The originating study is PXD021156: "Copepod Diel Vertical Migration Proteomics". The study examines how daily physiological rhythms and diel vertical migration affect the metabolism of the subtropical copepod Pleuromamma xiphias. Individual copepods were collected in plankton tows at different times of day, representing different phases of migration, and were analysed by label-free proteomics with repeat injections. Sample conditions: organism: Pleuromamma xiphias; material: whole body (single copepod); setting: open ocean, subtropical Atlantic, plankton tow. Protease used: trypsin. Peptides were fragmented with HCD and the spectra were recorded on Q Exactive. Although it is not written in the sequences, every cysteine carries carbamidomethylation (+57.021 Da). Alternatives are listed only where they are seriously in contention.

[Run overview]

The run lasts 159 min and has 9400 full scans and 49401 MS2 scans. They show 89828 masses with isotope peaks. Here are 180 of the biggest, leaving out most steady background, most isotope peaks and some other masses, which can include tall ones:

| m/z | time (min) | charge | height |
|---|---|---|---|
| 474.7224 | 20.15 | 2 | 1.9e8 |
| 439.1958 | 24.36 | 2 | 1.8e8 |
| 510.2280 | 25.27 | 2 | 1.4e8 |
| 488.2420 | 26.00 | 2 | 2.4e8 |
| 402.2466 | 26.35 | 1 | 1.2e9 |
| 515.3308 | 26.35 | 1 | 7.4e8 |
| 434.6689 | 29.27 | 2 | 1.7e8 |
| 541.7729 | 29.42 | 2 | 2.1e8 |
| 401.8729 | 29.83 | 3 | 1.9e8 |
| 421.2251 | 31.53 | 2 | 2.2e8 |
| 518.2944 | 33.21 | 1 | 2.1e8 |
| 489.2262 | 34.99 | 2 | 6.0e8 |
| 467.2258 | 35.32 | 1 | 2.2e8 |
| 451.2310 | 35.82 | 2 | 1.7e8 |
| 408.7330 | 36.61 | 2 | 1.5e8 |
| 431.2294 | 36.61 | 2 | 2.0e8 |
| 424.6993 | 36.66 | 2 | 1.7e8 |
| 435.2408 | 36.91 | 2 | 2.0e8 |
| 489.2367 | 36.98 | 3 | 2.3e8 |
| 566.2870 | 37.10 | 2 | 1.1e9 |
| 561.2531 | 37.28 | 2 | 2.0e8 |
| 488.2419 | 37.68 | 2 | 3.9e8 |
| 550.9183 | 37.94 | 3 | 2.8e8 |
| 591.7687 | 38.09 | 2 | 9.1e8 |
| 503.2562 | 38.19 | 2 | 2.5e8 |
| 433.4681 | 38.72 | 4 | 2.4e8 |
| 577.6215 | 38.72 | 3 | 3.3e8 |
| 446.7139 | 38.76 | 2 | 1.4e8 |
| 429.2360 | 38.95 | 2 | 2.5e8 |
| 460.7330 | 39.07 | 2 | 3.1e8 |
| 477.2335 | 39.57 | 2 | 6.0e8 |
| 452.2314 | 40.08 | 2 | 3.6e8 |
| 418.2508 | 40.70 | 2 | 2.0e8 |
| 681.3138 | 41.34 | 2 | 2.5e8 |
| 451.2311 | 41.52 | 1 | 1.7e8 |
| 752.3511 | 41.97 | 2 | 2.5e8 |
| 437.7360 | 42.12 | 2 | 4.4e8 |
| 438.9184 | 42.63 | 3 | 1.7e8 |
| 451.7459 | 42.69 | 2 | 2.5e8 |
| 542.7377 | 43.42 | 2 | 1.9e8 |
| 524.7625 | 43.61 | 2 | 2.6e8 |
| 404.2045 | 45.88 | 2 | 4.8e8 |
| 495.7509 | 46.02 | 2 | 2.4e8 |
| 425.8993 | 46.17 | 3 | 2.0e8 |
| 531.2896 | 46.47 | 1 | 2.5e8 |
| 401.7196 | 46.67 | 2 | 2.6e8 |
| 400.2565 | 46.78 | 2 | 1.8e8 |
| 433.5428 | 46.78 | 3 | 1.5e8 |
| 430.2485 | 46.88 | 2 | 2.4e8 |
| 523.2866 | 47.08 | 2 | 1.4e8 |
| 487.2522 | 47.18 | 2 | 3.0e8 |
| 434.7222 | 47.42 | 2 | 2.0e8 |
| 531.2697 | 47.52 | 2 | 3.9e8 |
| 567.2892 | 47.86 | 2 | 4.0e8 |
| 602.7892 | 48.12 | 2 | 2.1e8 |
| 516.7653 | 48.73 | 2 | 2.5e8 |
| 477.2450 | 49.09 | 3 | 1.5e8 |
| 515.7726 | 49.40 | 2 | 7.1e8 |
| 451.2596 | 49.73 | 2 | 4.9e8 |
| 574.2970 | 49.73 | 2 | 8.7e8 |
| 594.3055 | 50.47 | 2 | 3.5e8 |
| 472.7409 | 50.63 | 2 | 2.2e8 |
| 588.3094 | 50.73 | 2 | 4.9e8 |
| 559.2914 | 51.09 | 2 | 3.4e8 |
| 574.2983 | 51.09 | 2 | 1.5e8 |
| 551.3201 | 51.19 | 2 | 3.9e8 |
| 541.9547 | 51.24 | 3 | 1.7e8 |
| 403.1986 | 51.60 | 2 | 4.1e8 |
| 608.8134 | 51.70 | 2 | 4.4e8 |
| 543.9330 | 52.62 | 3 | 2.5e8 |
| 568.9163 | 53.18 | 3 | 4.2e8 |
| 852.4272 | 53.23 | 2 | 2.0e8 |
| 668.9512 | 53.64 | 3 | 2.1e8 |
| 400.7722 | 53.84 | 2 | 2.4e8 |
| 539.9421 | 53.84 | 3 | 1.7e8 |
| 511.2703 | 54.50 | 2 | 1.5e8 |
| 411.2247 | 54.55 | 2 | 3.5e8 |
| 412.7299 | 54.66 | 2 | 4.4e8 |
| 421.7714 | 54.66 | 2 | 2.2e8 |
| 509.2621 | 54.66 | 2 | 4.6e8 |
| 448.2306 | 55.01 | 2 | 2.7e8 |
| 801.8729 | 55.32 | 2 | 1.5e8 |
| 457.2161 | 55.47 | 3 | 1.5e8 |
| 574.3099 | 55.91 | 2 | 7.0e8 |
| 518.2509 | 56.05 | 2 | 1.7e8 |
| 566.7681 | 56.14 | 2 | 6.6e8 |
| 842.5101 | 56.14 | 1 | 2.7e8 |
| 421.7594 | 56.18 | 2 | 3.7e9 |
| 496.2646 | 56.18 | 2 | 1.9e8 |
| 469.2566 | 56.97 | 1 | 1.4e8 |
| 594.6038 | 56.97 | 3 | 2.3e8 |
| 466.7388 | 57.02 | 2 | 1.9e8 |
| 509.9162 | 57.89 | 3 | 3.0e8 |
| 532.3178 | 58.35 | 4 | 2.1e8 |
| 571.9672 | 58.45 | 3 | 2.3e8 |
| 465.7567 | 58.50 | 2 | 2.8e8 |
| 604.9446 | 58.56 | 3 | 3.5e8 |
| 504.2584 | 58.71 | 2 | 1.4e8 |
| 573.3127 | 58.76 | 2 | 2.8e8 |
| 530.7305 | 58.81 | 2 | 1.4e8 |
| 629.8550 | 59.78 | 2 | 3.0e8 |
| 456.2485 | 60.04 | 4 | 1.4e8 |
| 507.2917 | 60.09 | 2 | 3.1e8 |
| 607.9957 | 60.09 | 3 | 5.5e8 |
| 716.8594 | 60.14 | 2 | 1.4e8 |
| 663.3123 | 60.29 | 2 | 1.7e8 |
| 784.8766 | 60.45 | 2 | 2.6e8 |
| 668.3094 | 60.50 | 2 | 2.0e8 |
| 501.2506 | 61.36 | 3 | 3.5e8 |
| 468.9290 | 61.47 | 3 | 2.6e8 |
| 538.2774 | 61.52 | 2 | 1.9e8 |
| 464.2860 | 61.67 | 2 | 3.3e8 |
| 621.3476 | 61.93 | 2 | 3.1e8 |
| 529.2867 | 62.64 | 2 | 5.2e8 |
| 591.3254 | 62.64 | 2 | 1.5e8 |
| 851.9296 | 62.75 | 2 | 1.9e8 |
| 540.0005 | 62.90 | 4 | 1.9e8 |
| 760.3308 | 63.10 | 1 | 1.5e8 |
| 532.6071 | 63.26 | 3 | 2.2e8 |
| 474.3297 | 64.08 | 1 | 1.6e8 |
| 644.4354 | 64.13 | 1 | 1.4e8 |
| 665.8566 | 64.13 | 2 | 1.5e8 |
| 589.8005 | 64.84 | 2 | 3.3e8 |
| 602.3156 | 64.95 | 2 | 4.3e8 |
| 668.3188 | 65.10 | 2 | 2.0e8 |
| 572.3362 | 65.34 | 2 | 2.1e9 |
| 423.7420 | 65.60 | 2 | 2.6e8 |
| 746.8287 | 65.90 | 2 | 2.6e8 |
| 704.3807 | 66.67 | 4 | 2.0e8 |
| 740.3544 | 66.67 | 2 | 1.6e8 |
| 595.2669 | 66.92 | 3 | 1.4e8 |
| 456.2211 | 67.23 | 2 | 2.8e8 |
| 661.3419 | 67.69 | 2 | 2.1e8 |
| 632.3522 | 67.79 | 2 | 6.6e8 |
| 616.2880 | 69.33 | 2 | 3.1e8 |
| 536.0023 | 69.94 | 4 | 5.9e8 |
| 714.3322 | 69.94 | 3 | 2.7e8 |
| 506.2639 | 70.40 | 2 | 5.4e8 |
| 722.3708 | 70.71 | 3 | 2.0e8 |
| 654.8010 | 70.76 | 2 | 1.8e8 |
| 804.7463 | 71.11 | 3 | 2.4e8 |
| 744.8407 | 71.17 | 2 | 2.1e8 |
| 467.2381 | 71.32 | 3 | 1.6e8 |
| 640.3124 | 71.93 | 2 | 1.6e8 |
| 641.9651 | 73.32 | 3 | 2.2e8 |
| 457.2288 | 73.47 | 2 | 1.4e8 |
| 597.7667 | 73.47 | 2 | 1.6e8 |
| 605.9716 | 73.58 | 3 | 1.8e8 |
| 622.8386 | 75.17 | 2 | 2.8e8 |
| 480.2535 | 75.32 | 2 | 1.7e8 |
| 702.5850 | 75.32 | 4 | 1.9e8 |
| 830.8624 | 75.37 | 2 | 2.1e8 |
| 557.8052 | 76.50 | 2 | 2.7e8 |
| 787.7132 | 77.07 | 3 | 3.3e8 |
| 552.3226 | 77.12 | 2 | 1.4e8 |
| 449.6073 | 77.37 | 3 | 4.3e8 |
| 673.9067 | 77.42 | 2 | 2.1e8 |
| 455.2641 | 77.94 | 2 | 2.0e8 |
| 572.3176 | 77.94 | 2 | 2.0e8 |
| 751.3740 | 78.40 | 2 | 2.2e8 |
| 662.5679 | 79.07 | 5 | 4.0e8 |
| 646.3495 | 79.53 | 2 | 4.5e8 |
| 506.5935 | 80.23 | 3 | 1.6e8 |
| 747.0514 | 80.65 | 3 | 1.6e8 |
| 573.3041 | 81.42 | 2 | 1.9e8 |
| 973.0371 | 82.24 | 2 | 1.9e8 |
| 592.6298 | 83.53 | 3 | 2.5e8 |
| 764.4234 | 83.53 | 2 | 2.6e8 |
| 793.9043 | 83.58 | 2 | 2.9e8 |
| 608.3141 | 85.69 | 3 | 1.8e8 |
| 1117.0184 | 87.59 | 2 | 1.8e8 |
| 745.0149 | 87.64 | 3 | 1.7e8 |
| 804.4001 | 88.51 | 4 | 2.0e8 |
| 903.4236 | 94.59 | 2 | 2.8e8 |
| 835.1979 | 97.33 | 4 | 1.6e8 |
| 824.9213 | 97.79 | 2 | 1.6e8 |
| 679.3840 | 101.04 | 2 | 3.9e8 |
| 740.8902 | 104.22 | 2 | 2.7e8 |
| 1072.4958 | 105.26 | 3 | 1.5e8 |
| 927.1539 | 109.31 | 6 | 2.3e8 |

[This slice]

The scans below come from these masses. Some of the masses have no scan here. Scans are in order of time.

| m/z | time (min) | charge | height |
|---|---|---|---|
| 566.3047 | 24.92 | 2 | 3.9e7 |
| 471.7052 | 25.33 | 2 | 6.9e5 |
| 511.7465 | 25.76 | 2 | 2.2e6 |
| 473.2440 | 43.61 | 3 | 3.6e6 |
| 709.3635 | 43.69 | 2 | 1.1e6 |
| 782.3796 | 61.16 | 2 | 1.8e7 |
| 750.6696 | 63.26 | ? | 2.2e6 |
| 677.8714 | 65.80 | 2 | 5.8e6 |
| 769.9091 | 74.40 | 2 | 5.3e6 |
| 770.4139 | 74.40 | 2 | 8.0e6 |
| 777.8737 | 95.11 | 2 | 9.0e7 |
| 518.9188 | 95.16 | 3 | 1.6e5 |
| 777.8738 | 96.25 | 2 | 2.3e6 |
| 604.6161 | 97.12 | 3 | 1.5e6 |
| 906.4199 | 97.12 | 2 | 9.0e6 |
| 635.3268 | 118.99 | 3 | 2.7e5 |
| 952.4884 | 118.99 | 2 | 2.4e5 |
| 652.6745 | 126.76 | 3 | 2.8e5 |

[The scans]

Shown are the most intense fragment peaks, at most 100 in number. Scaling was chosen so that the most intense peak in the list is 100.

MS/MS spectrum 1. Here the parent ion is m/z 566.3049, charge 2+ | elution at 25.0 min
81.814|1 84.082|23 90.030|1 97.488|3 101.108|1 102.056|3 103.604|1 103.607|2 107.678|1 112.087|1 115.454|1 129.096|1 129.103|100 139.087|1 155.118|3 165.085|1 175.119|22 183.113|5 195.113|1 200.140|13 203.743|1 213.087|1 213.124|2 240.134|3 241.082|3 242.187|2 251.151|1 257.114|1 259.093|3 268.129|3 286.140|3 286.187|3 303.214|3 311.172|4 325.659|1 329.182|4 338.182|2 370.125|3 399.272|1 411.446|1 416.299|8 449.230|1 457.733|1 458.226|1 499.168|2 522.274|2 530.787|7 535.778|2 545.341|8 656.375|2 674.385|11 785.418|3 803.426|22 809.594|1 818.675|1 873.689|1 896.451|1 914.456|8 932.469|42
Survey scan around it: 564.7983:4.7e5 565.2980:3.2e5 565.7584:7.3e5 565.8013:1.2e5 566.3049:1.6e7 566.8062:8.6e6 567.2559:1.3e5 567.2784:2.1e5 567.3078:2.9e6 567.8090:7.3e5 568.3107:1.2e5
Ranked matches: {"KAEEALSDLR": "tentative", "AKEEALSDLR": "speculative"}
The order of two neighbouring residues is in doubt.
Fragment assignments, assuming the first:
- immonium K-NH3, 84.082
- a1, 101.108
- immonium E, 102.056
- immonium R-NH3, 112.087
- y1, 175.119
- b2-NH3, 183.113
- b2, 200.140
- b3-H2O, 311.172
- b3, 329.182
- y8-H2O 2+, 457.733
- b4, 458.226
- y6-H2O, 656.375
- y6, 674.385
- y7-H2O, 785.418
- y7, 803.426
- y8-H2O, 914.456
- y8, 932.469

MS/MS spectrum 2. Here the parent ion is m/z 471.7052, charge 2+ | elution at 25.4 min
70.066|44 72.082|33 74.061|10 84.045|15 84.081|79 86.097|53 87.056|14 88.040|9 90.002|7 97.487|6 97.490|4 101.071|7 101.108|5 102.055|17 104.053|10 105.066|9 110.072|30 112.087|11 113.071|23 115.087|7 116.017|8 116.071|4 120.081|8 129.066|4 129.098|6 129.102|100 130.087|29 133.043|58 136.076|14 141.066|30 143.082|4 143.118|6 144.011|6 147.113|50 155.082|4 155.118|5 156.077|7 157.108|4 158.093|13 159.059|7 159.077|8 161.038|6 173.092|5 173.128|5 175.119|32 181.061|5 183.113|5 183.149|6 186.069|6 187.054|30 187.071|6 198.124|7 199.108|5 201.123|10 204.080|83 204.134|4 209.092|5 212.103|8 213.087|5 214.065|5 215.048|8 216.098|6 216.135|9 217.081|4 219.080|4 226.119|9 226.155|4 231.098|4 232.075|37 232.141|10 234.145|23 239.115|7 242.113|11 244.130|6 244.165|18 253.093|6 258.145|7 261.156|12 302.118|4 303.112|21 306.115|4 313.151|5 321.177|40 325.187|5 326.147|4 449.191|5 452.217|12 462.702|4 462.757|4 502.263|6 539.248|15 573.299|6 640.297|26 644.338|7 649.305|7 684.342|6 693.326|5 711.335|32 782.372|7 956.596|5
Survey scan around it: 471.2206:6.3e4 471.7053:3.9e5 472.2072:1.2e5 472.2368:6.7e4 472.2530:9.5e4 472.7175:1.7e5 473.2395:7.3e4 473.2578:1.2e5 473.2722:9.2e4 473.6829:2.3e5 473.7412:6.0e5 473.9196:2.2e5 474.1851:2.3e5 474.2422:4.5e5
Ranked matches: {"CAATAM(ox)SSK": "firm"}
Fragment assignments:
- immonium T, 74.061
- immonium K-NH3, 84.081
- immonium K, 101.108
- immonium M, 104.053
- y1-H2O, 129.102
- y1-NH3, 130.087
- a1, 133.043
- y1, 147.113
- a2, 204.080
- b2-H2O, 214.065
- y2-H2O, 216.135
- AAT-H2O internal, 226.119
- b2, 232.075
- y2, 234.145
- AAT internal, 244.130
- b3, 303.112
- y3, 321.177
- precursor-H2O 2+, 462.702
- y5, 539.248
- y6, 640.297
- y7-H2O, 693.326
- y7, 711.335
- y8, 782.372

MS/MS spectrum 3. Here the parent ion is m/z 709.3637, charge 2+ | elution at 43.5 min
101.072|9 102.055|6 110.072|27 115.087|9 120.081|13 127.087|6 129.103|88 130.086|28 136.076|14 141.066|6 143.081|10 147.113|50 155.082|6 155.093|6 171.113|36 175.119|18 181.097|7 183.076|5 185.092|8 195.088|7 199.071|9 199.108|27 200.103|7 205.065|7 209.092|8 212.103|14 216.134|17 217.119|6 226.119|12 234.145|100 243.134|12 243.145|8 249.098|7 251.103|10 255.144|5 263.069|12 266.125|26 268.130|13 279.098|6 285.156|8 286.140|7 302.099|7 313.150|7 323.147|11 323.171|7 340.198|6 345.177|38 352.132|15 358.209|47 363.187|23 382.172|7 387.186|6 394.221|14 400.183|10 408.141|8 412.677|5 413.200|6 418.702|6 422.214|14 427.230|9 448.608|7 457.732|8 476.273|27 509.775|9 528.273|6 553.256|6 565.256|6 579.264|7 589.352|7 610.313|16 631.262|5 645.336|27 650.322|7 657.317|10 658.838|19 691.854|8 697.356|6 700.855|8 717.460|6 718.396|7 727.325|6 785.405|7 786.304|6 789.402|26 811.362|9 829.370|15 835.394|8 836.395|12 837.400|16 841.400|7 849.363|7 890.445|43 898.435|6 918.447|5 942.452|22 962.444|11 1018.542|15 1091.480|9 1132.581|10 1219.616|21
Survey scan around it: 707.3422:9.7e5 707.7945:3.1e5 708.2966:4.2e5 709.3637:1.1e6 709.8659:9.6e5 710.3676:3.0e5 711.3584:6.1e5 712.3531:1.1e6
Ranked matches: {"TPSNKGDEILESK": "firm"}
Fragment assignments:
- immonium E, 102.055
- y1-H2O, 129.103
- y1-NH3, 130.086
- y1, 147.113
- a2, 171.113
- b2-H2O, 181.097
- PS internal, 185.092
- b2, 199.108
- y2-H2O, 216.134
- y2-NH3, 217.119
- y2, 234.145
- EI internal, 243.134
- NK internal, 243.145
- b3-H2O, 268.130
- b3, 286.140
- GDE internal, 302.099
- y3-H2O, 345.177
- y3, 363.187
- b4-H2O, 382.172
- b4, 400.183
- PSNK internal, 427.230
- y4, 476.273
- y9 2+, 509.775
- b5, 528.273
- y5, 589.352
- y11 2+, 610.313
- y12-NH3 2+, 650.322
- y12 2+, 658.838
- precursor-NH3 2+, 700.855
- y6, 718.396
- b8-H2O, 811.362
- b8, 829.370
- y8, 890.445
- b9, 942.452
- y9, 1018.542
- y10, 1132.581
- y11, 1219.616

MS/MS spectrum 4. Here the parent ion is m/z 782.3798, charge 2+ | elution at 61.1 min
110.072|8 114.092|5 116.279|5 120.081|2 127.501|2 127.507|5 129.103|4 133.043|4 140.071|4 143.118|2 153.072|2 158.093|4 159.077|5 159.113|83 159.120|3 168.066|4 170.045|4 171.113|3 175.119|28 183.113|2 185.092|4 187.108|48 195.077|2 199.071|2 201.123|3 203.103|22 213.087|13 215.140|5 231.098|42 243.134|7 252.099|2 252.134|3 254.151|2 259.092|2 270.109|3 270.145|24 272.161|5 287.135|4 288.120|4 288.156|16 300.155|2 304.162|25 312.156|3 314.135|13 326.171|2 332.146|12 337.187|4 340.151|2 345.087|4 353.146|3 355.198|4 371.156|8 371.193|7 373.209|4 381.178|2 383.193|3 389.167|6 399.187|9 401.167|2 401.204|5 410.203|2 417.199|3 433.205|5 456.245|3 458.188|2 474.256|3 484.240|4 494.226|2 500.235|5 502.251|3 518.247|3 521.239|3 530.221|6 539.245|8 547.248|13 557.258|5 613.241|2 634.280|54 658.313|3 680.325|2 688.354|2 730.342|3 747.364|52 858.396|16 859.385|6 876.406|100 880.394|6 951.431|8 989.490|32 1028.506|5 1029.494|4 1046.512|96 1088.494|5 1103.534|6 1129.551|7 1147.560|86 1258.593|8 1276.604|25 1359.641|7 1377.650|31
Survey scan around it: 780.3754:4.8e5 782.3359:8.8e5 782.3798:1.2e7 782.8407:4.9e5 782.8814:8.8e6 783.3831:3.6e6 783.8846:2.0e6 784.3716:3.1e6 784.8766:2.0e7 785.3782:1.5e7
Ranked matches: no reliable match

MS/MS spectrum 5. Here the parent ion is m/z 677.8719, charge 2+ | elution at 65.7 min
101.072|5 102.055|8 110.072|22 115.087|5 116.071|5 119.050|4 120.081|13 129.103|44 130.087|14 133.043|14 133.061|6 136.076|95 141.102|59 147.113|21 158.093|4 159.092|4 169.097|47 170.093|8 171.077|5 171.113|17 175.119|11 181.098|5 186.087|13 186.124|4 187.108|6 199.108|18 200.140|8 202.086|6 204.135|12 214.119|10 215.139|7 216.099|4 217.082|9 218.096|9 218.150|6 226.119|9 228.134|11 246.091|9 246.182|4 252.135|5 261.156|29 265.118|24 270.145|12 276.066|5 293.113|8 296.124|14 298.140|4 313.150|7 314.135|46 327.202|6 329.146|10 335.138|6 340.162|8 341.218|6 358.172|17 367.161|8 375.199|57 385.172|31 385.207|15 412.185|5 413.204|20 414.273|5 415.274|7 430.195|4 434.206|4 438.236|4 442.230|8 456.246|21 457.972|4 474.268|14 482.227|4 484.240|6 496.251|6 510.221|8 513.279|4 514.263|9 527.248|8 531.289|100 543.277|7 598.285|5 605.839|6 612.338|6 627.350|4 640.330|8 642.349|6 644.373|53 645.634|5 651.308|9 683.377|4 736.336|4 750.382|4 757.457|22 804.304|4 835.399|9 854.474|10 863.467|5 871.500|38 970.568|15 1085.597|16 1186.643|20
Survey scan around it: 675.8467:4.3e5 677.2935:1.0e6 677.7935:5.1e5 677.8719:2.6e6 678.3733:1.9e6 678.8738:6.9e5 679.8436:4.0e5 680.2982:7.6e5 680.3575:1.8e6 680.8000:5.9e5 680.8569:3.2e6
Ranked matches: {"APTDVNLIGVNGGK": "firm"}
Fragment assignments:
- y1-H2O, 129.103
- y1-NH3, 130.087
- a2, 141.102
- y1, 147.113
- b2, 169.097
- IG internal, 171.113
- PT-H2O internal, 181.098
- y2-H2O, 186.124
- y2-NH3, 187.108
- PT internal, 199.108
- NL-CO internal, 200.140
- y2, 204.135
- VN internal, 214.119
- TD internal, 217.082
- NL internal, 228.134
- b3-H2O, 252.135
- y3, 261.156
- b3, 270.145
- PTD-H2O internal, 296.124
- PTD internal, 314.135
- VNL internal, 327.202
- DVN internal, 329.146
- NLI internal, 341.218
- y4-NH3, 358.172
- b4-H2O, 367.161
- y4, 375.199
- b4, 385.172
- PTDV internal, 413.204
- TDVN internal, 430.195
- DVNL internal, 442.230
- a5, 456.246
- y5, 474.268
- b5, 484.240
- y6-NH3, 514.263
- PTDVN internal, 527.248
- y6, 531.289
- b6, 598.285
- y7-NH3, 627.350
- PTDVNL internal, 640.330
- y13 2+, 642.349
- y7, 644.373
- y8, 757.457
- y9-NH3, 854.474
- b9-H2O, 863.467
- y9, 871.500
- y10, 970.568
- y11, 1085.597
- y12, 1186.643

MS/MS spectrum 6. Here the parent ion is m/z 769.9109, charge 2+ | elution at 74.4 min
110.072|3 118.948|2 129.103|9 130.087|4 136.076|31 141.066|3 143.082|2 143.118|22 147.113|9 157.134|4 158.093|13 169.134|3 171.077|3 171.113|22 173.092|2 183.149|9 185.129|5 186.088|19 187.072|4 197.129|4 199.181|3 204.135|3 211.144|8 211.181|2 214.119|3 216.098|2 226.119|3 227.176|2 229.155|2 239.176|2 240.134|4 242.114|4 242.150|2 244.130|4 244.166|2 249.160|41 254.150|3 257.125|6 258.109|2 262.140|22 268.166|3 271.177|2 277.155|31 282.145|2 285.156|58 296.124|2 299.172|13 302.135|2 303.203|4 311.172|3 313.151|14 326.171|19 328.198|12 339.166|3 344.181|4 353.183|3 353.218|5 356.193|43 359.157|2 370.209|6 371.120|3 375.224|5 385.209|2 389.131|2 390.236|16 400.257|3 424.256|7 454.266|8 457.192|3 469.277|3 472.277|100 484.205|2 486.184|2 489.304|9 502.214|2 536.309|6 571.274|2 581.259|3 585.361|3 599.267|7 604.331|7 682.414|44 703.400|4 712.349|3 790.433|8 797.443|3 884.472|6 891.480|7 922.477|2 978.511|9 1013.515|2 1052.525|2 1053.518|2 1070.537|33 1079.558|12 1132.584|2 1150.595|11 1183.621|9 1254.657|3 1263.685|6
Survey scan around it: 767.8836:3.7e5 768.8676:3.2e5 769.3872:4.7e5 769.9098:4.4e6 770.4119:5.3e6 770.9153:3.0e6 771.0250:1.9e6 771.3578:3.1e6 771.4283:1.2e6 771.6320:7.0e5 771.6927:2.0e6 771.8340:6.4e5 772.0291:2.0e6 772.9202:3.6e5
Ranked matches: {"AVNAIGESDPLPLDK": "firm"}
Fragment assignments:
- y1-H2O, 129.103
- y1-NH3, 130.087
- a2, 143.118
- y1, 147.113
- AI-CO internal, 157.134
- NA-CO internal, 158.093
- b2, 171.113
- PL-CO internal, 183.149
- AI internal, 185.129
- NA internal, 186.088
- GE internal, 187.072
- PL internal, 211.144
- VN internal, 214.119
- AIG internal, 242.150
- y2-H2O, 244.130
- y2, 262.140
- b3, 285.156
- NAI internal, 299.172
- DPL internal, 326.171
- a4, 328.198
- b4-NH3, 339.166
- b4, 356.193
- y3, 375.224
- GESD internal, 389.131
- y4-H2O, 454.266
- b5, 469.277
- y4, 472.277
- PLPLD internal, 536.309
- y5, 585.361
- y6, 682.414
- y7, 797.443
- y8, 884.472
- y9, 1013.515
- y10-H2O, 1052.525
- y10-NH3, 1053.518
- y10, 1070.537
- y11, 1183.621
- y12, 1254.657

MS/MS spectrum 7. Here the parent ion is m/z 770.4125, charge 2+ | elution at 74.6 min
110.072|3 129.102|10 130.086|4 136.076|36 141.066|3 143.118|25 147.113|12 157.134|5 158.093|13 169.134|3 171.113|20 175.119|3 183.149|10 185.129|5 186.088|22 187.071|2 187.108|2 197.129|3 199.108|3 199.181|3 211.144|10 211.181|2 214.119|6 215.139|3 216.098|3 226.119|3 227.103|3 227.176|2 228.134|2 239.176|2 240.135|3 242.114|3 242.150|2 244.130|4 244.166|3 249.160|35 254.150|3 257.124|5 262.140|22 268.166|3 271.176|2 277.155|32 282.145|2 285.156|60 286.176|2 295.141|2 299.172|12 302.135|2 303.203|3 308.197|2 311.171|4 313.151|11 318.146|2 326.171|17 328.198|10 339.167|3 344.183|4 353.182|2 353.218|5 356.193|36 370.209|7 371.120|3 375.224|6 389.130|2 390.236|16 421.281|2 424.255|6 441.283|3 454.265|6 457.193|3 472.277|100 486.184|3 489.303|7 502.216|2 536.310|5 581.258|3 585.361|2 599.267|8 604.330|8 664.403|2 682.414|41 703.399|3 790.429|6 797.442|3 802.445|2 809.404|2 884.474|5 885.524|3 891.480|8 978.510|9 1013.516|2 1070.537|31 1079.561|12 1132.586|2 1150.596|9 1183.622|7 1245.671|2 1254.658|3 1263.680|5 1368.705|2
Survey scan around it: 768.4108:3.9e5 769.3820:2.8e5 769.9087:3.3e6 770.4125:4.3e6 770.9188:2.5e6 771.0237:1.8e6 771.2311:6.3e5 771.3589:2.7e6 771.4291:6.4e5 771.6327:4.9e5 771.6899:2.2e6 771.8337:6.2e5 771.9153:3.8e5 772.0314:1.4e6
Ranked matches: {"AVNAIGESDPLPLDK at M+1": "firm"}
Fragment assignments:
- y1-H2O, 129.102
- y1-NH3, 130.086
- a2, 143.118
- y1, 147.113
- AI-CO internal, 157.134
- NA-CO internal, 158.093
- b2, 171.113
- PL-CO internal, 183.149
- AI internal, 185.129
- NA internal, 186.088
- GE internal, 187.071
- PL internal, 211.144
- VN internal, 214.119
- AIG internal, 242.150
- y2-H2O, 244.130
- y2, 262.140
- b3, 285.156
- NAI internal, 299.172
- PLP internal, 308.197
- DPL internal, 326.171
- a4, 328.198
- b4-NH3, 339.167
- b4, 356.193
- y3, 375.224
- GESD internal, 389.130
- PLPL internal, 421.281
- y4-H2O, 454.265
- y4, 472.277
- PLPLD internal, 536.310
- y5, 585.361
- y6-H2O, 664.403
- y6, 682.414
- y7, 797.442
- y8, 884.474
- y9, 1013.516
- y10, 1070.537
- y11, 1183.622
- y12, 1254.658
- y13, 1368.705

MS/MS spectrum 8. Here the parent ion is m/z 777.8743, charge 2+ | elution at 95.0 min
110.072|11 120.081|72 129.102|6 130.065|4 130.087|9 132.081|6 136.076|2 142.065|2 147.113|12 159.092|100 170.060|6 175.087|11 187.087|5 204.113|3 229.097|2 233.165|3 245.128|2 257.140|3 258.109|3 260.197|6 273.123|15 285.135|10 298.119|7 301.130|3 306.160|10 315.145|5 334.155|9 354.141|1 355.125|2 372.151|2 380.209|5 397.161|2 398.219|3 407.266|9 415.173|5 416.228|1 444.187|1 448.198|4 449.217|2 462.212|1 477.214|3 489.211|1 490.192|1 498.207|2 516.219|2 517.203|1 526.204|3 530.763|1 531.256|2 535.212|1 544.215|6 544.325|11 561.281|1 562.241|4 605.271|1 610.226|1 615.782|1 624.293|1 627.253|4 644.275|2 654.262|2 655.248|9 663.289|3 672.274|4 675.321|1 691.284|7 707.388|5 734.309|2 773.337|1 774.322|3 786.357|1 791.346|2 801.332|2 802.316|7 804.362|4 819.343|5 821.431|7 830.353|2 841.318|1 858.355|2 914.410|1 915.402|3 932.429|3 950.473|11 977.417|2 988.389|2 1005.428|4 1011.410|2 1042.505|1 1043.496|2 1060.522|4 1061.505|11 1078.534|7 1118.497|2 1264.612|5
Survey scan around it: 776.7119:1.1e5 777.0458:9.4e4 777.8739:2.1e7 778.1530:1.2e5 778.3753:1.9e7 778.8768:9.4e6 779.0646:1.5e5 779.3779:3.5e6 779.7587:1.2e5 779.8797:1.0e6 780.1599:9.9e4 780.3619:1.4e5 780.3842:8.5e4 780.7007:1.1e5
Ranked matches: {"(ac)-TFWQENYHFIK": "firm"}
Fragment assignments:
- immonium H, 110.072
- immonium F, 120.081
- y1-H2O, 129.102
- y1-NH3, 130.087
- immonium Y, 136.076
- y1, 147.113
- immonium W, 159.092
- HF-CO internal, 257.140
- QE internal, 258.109
- y2, 260.197
- b2-H2O, 273.123
- HF internal, 285.135
- YH internal, 301.130
- FW-CO internal, 306.160
- WQ internal, 315.145
- FW internal, 334.155
- QEN-H2O internal, 354.141
- QEN internal, 372.151
- HFI internal, 398.219
- y3, 407.266
- NYH internal, 415.173
- WQE internal, 444.187
- YHF internal, 448.198
- a3, 449.217
- FWQ internal, 462.212
- b3, 477.214
- y8-H2O 2+, 530.763
- y8-NH3 2+, 531.256
- QENY internal, 535.212
- ENYH internal, 544.215
- y4, 544.325
- YHFI internal, 561.281
- NYHF internal, 562.241
- b4, 605.271
- y9-NH3 2+, 624.293
- y5, 707.388
- b5, 734.309
- y6, 821.431
- b6-H2O, 830.353
- y7, 950.473
- y8-H2O, 1060.522
- y8-NH3, 1061.505
- y8, 1078.534
- y9, 1264.612

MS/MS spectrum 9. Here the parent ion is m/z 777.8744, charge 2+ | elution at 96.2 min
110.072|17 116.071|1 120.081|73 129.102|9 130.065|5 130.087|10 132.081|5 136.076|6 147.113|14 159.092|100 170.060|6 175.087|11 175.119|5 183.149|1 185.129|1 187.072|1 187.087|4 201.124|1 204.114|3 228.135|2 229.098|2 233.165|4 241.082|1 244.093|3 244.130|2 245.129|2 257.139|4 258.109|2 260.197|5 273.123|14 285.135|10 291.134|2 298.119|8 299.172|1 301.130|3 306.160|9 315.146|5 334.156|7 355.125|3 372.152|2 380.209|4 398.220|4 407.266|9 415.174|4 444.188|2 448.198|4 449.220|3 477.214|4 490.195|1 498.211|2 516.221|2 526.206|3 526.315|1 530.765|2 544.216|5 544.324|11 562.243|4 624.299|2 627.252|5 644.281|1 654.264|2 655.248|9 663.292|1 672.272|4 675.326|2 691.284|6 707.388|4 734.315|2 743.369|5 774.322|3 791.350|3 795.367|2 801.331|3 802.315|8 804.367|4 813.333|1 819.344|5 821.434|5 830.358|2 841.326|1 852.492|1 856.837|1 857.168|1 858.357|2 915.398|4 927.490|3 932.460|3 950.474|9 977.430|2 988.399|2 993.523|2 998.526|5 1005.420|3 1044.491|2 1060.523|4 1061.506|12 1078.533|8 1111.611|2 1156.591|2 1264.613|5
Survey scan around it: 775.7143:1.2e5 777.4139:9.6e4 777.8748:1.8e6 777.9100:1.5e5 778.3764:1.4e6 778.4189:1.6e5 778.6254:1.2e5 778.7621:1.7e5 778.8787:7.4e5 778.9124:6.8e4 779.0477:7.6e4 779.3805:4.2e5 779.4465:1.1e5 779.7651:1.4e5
Same precursor as scan 8. The peaks in common include that scan's y2, y3, y4, y5, y6, y7, y8 and y9.
Ranked matches: {"(ac)-TFWQENYHFIK": "firm"}
Fragment assignments:
- immonium H, 110.072
- a1, 116.071
- immonium F, 120.081
- y1-H2O, 129.102
- y1-NH3, 130.087
- immonium Y, 136.076
- y1, 147.113
- immonium W, 159.092
- EN internal, 244.093
- HF-CO internal, 257.139
- QE internal, 258.109
- y2, 260.197
- b2-H2O, 273.123
- HF internal, 285.135
- b2, 291.134
- YH internal, 301.130
- FW-CO internal, 306.160
- WQ internal, 315.146
- FW internal, 334.156
- QEN internal, 372.152
- HFI internal, 398.220
- y3, 407.266
- NYH internal, 415.174
- WQE internal, 444.188
- YHF internal, 448.198
- a3, 449.220
- b3, 477.214
- y4-H2O, 526.315
- y8-H2O 2+, 530.765
- ENYH internal, 544.216
- y4, 544.324
- NYHF internal, 562.243
- y9-NH3 2+, 624.299
- y5, 707.388
- b5, 734.315
- y6, 821.434
- y7-H2O, 932.460
- y7, 950.474
- y8-H2O, 1060.523
- y8-NH3, 1061.506
- y8, 1078.533
- y9, 1264.613

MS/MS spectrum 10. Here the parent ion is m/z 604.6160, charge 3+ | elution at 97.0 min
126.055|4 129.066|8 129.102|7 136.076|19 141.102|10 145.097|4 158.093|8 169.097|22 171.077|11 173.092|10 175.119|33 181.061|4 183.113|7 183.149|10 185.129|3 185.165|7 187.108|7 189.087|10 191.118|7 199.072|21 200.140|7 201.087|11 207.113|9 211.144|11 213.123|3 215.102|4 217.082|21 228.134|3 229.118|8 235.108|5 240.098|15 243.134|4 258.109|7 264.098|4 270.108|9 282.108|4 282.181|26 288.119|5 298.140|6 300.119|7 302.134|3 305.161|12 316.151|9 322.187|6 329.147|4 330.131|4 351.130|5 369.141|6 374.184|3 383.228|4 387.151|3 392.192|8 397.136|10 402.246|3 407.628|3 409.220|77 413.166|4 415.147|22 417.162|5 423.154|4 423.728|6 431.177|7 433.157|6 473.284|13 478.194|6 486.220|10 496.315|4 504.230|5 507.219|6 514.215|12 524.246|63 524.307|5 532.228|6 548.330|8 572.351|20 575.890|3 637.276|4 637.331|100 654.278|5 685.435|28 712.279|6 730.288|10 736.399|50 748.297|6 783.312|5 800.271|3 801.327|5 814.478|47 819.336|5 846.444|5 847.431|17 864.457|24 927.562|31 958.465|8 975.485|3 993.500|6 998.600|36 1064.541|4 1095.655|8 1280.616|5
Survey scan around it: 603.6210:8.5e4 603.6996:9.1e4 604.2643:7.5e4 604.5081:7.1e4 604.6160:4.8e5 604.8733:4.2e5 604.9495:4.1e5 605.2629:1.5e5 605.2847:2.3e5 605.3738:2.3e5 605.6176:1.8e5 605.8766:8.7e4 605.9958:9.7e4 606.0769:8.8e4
Ranked matches: {"ESTDVDTAEQVIDSFR": "firm"}
Fragment assignments:
- TA-CO internal, 145.097
- y1-NH3, 158.093
- TA internal, 173.092
- y1, 175.119
- DV-CO internal, 187.108
- a2, 189.087
- b2-H2O, 199.072
- QV-CO internal, 200.140
- AE internal, 201.087
- SF-CO internal, 207.113
- DV internal, 215.102
- b2, 217.082
- QV internal, 228.134
- ID internal, 229.118
- SF internal, 235.108
- EQ-H2O internal, 240.098
- EQ internal, 258.109
- DTA-H2O internal, 270.108
- DTA internal, 288.119
- TDV-H2O internal, 298.140
- b3-H2O, 300.119
- TAE internal, 302.134
- y2-NH3, 305.161
- TDV internal, 316.151
- y2, 322.187
- AEQ internal, 329.147
- DVD internal, 330.131
- y3-NH3, 392.192
- y3, 409.220
- b4-H2O, 415.147
- DTAE internal, 417.162
- y7-H2O 2+, 423.728
- TDVD internal, 431.177
- b4, 433.157
- a5, 504.230
- y4-NH3, 507.219
- b5-H2O, 514.215
- y4, 524.246
- b5, 532.228
- y5, 637.331
- b7-H2O, 730.288
- y6, 736.399
- b7, 748.297
- b8-H2O, 801.327
- b8, 819.336
- y7-H2O, 846.444
- y7-NH3, 847.431
- y7, 864.457
- y8-H2O, 975.485
- y8, 993.500
- y9, 1064.541
- y11, 1280.616

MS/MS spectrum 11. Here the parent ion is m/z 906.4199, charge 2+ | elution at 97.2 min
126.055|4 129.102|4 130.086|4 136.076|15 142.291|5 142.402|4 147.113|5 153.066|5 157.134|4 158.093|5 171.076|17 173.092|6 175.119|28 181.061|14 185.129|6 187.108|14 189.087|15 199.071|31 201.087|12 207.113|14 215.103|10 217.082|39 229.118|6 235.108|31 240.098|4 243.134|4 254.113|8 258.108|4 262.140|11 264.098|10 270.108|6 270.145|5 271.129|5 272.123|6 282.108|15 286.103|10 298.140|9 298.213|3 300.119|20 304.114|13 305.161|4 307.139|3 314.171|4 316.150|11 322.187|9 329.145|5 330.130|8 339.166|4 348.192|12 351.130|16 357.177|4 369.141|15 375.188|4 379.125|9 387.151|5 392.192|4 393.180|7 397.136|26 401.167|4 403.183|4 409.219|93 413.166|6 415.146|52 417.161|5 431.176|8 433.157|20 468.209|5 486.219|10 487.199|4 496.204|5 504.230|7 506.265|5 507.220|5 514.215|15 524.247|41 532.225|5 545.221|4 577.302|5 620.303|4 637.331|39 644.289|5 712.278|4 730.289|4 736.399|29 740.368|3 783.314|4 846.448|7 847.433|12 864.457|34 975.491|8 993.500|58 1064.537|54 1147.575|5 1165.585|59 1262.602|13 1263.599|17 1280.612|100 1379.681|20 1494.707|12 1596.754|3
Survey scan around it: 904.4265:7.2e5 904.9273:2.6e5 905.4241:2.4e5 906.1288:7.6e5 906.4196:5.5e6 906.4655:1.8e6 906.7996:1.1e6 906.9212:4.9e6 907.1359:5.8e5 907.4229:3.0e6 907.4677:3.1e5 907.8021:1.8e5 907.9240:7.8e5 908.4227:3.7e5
Same neutral mass as scan 10, at another charge and at about the same time. Recurring here: scan 10's y3, y4, y5, y6, y7, y8, y9 and y11.
Ranked matches: {"ESTDVDTAEQVIDSFR": "firm"}
Fragment assignments:
- y1-NH3, 158.093
- TA internal, 173.092
- y1, 175.119
- DV-CO internal, 187.108
- a2, 189.087
- b2-H2O, 199.071
- AE internal, 201.087
- SF-CO internal, 207.113
- DV internal, 215.103
- b2, 217.082
- ID internal, 229.118
- SF internal, 235.108
- EQ-H2O internal, 240.098
- EQ internal, 258.108
- STD-H2O internal, 286.103
- TDV-H2O internal, 298.140
- b3-H2O, 300.119
- STD internal, 304.114
- y2-NH3, 305.161
- TDV internal, 316.150
- y2, 322.187
- AEQ internal, 329.145
- DVD internal, 330.130
- EQV-H2O internal, 339.166
- EQV internal, 357.177
- y3-NH3, 392.192
- STDV internal, 403.183
- y3, 409.219
- b4-H2O, 415.146
- DTAE internal, 417.161
- TDVD internal, 431.176
- b4, 433.157
- a5, 504.230
- y4-NH3, 507.220
- b5-H2O, 514.215
- y4, 524.247
- b5, 532.225
- y5-NH3, 620.303
- y5, 637.331
- b7-H2O, 730.289
- y6, 736.399
- y7-H2O, 846.448
- y7-NH3, 847.433
- y7, 864.457
- y8-H2O, 975.491
- y8, 993.500
- y9, 1064.537
- y10-H2O, 1147.575
- y10, 1165.585
- y11-H2O, 1262.602
- y11-H2O M+1, 1263.599
- y11, 1280.612
- y12, 1379.681
- y13, 1494.707

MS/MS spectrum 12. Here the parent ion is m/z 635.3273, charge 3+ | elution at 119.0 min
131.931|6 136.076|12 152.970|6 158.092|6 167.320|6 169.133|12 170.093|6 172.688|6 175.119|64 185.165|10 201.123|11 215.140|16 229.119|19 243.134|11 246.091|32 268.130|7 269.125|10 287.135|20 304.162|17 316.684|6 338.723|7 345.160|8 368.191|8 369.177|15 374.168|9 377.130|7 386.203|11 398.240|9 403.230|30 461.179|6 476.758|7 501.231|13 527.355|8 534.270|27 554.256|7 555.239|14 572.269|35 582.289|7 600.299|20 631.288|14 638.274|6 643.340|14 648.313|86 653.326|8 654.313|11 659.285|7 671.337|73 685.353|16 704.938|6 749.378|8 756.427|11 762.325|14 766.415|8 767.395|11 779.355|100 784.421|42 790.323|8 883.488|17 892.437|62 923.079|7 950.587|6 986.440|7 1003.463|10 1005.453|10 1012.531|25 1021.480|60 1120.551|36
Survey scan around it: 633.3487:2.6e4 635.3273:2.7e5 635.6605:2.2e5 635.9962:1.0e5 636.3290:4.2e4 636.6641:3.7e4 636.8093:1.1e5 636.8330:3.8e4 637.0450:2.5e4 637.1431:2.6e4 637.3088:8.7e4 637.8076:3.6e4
Ranked matches: {"VPTSTNALVELMNMVER": "firm"}
Fragment assignments:
- y1-NH3, 158.092
- a2, 169.133
- y1, 175.119
- VE-CO internal, 201.123
- EL-CO internal, 215.140
- VE internal, 229.119
- EL internal, 243.134
- MN internal, 246.091
- y2-NH3, 287.135
- y2, 304.162
- NMV internal, 345.160
- STNA internal, 374.168
- MNM internal, 377.130
- y3-NH3, 386.203
- NALV internal, 398.240
- y3, 403.230
- PTSTN internal, 501.231
- y4, 534.270
- PTSTNA internal, 572.269
- b6-H2O, 582.289
- b6, 600.299
- y5-NH3, 631.288
- a7, 643.340
- y5, 648.313
- b7-H2O, 653.326
- b7-NH3, 654.313
- b7, 671.337
- a8, 756.427
- y6-NH3, 762.325
- b8-H2O, 766.415
- b8-NH3, 767.395
- y6, 779.355
- b8, 784.421
- b9, 883.488
- y7, 892.437
- y8-H2O, 1003.463
- b10, 1012.531
- y8, 1021.480
- y9, 1120.551

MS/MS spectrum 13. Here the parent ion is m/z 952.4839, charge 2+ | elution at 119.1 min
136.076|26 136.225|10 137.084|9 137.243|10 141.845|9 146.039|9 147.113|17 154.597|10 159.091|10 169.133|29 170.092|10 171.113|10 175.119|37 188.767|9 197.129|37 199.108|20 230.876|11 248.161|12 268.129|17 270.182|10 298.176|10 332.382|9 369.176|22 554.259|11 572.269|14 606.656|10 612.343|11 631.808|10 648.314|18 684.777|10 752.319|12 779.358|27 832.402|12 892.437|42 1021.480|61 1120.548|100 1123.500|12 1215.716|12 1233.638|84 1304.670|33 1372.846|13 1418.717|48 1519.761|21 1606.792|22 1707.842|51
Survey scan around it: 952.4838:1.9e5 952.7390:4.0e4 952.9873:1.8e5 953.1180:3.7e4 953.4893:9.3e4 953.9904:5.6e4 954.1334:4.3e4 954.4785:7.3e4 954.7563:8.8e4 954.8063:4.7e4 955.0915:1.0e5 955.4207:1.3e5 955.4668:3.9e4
Same neutral mass as scan 12, at another charge and at about the same time. Recurring here: that scan's y1, y5, y6, y7, y8 and y9.
Ranked matches: {"VPTSTNALVELMNMVER": "firm"}
Fragment assignments:
- a2, 169.133
- PT-CO internal, 171.113
- y1, 175.119
- b2, 197.129
- PT internal, 199.108
- a3, 270.182
- b3, 298.176
- PTSTNA internal, 572.269
- y5, 648.314
- y6, 779.358
- y7, 892.437
- y8, 1021.480
- y9, 1120.548
- y10, 1233.638
- y11, 1304.670
- y12, 1418.717
- y13, 1519.761
- y14, 1606.792
- y15, 1707.842

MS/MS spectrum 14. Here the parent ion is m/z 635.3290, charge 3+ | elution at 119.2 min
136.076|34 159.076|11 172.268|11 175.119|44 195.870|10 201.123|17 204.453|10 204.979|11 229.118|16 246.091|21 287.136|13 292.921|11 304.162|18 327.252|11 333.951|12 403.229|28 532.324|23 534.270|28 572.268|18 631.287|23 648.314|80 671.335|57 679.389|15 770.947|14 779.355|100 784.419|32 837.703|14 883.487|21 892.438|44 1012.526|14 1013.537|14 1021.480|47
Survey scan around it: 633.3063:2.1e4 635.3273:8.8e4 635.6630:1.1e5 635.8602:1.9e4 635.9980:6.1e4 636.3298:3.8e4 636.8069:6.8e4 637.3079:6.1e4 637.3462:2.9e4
The same precursor as scan 12 and at about the same time. Recurring here: that scan's y1, y2, y3, y4, y5, y6, y7 and y8.
Ranked matches: {"VPTSTNALVELMNMVER": "firm"}
Fragment assignments:
- y1, 175.119
- VE-CO internal, 201.123
- VE internal, 229.118
- MN internal, 246.091
- y2-NH3, 287.136
- y2, 304.162
- y3, 403.229
- y4, 534.270
- PTSTNA internal, 572.268
- y5-NH3, 631.287
- y5, 648.314
- b7, 671.335
- y6, 779.355
- b8, 784.419
- b9, 883.487
- y7, 892.438
- b10, 1012.526
- b10 M+1, 1013.537
- y8, 1021.480

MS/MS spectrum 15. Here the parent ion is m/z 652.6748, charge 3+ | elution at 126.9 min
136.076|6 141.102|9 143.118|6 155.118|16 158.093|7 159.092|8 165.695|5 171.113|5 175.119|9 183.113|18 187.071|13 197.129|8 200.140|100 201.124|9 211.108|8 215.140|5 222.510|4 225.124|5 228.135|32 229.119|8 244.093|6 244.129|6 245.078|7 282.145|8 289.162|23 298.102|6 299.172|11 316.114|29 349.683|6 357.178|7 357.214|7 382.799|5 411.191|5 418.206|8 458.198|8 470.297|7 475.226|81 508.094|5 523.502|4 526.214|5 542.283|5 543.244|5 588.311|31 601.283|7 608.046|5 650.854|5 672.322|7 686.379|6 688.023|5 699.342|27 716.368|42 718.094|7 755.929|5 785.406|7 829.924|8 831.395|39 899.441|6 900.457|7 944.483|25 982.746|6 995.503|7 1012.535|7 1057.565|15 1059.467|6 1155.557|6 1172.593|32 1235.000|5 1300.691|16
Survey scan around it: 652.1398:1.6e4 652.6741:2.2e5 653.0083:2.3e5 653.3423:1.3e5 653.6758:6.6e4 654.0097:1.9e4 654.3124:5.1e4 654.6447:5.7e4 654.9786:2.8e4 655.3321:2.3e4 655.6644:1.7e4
Ranked matches: {"NLADEIKDLLDQLGEGGR": "firm"}
Fragment assignments:
- LG-CO internal, 143.118
- y1-NH3, 158.093
- LG internal, 171.113
- y1, 175.119
- AD internal, 187.071
- a2, 200.140
- DL-CO internal, 201.124
- b2-NH3, 211.108
- b2, 228.135
- DL internal, 229.119
- DQ internal, 244.093
- KD internal, 244.129
- DE internal, 245.078
- b3-NH3, 282.145
- y3, 289.162
- ADE-H2O internal, 298.102
- b3, 299.172
- ADE internal, 316.114
- y7-H2O 2+, 349.683
- LDQ internal, 357.178
- IKD internal, 357.214
- y4, 418.206
- y5-NH3, 458.198
- IKDL internal, 470.297
- y5, 475.226
- b5-NH3, 526.214
- b5, 543.244
- y6, 588.311
- y12 2+, 650.854
- y7-NH3, 699.342
- y7, 716.368
- y8, 831.395
- b8, 899.441
- y9, 944.483
- b9-NH3, 995.503
- b9, 1012.535
- y10, 1057.565
- y11-NH3, 1155.557
- y11, 1172.593
- y12, 1300.691

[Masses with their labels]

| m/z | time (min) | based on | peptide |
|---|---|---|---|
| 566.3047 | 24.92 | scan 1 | KAEEALSDLR (uncertain) |
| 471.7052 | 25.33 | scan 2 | CAATAM(ox)SSK |
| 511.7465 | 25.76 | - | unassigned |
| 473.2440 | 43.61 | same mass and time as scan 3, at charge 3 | TPSNKGDEILESK |
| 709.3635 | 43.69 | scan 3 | TPSNKGDEILESK |
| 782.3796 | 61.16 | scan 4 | unassigned |
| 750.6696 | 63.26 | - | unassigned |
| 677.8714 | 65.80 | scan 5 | APTDVNLIGVNGGK |
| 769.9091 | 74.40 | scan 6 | AVNAIGESDPLPLDK |
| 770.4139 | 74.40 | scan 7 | AVNAIGESDPLPLDK at M+1 |
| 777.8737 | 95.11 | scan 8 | (ac)-TFWQENYHFIK |
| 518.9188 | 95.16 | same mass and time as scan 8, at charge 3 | (ac)-TFWQENYHFIK |
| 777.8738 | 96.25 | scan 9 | (ac)-TFWQENYHFIK |
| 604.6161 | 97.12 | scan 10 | ESTDVDTAEQVIDSFR |
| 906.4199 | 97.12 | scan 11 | ESTDVDTAEQVIDSFR |
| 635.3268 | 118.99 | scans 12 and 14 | VPTSTNALVELMNMVER |
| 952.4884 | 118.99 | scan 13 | VPTSTNALVELMNMVER |
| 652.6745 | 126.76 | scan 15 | NLADEIKDLLDQLGEGGR |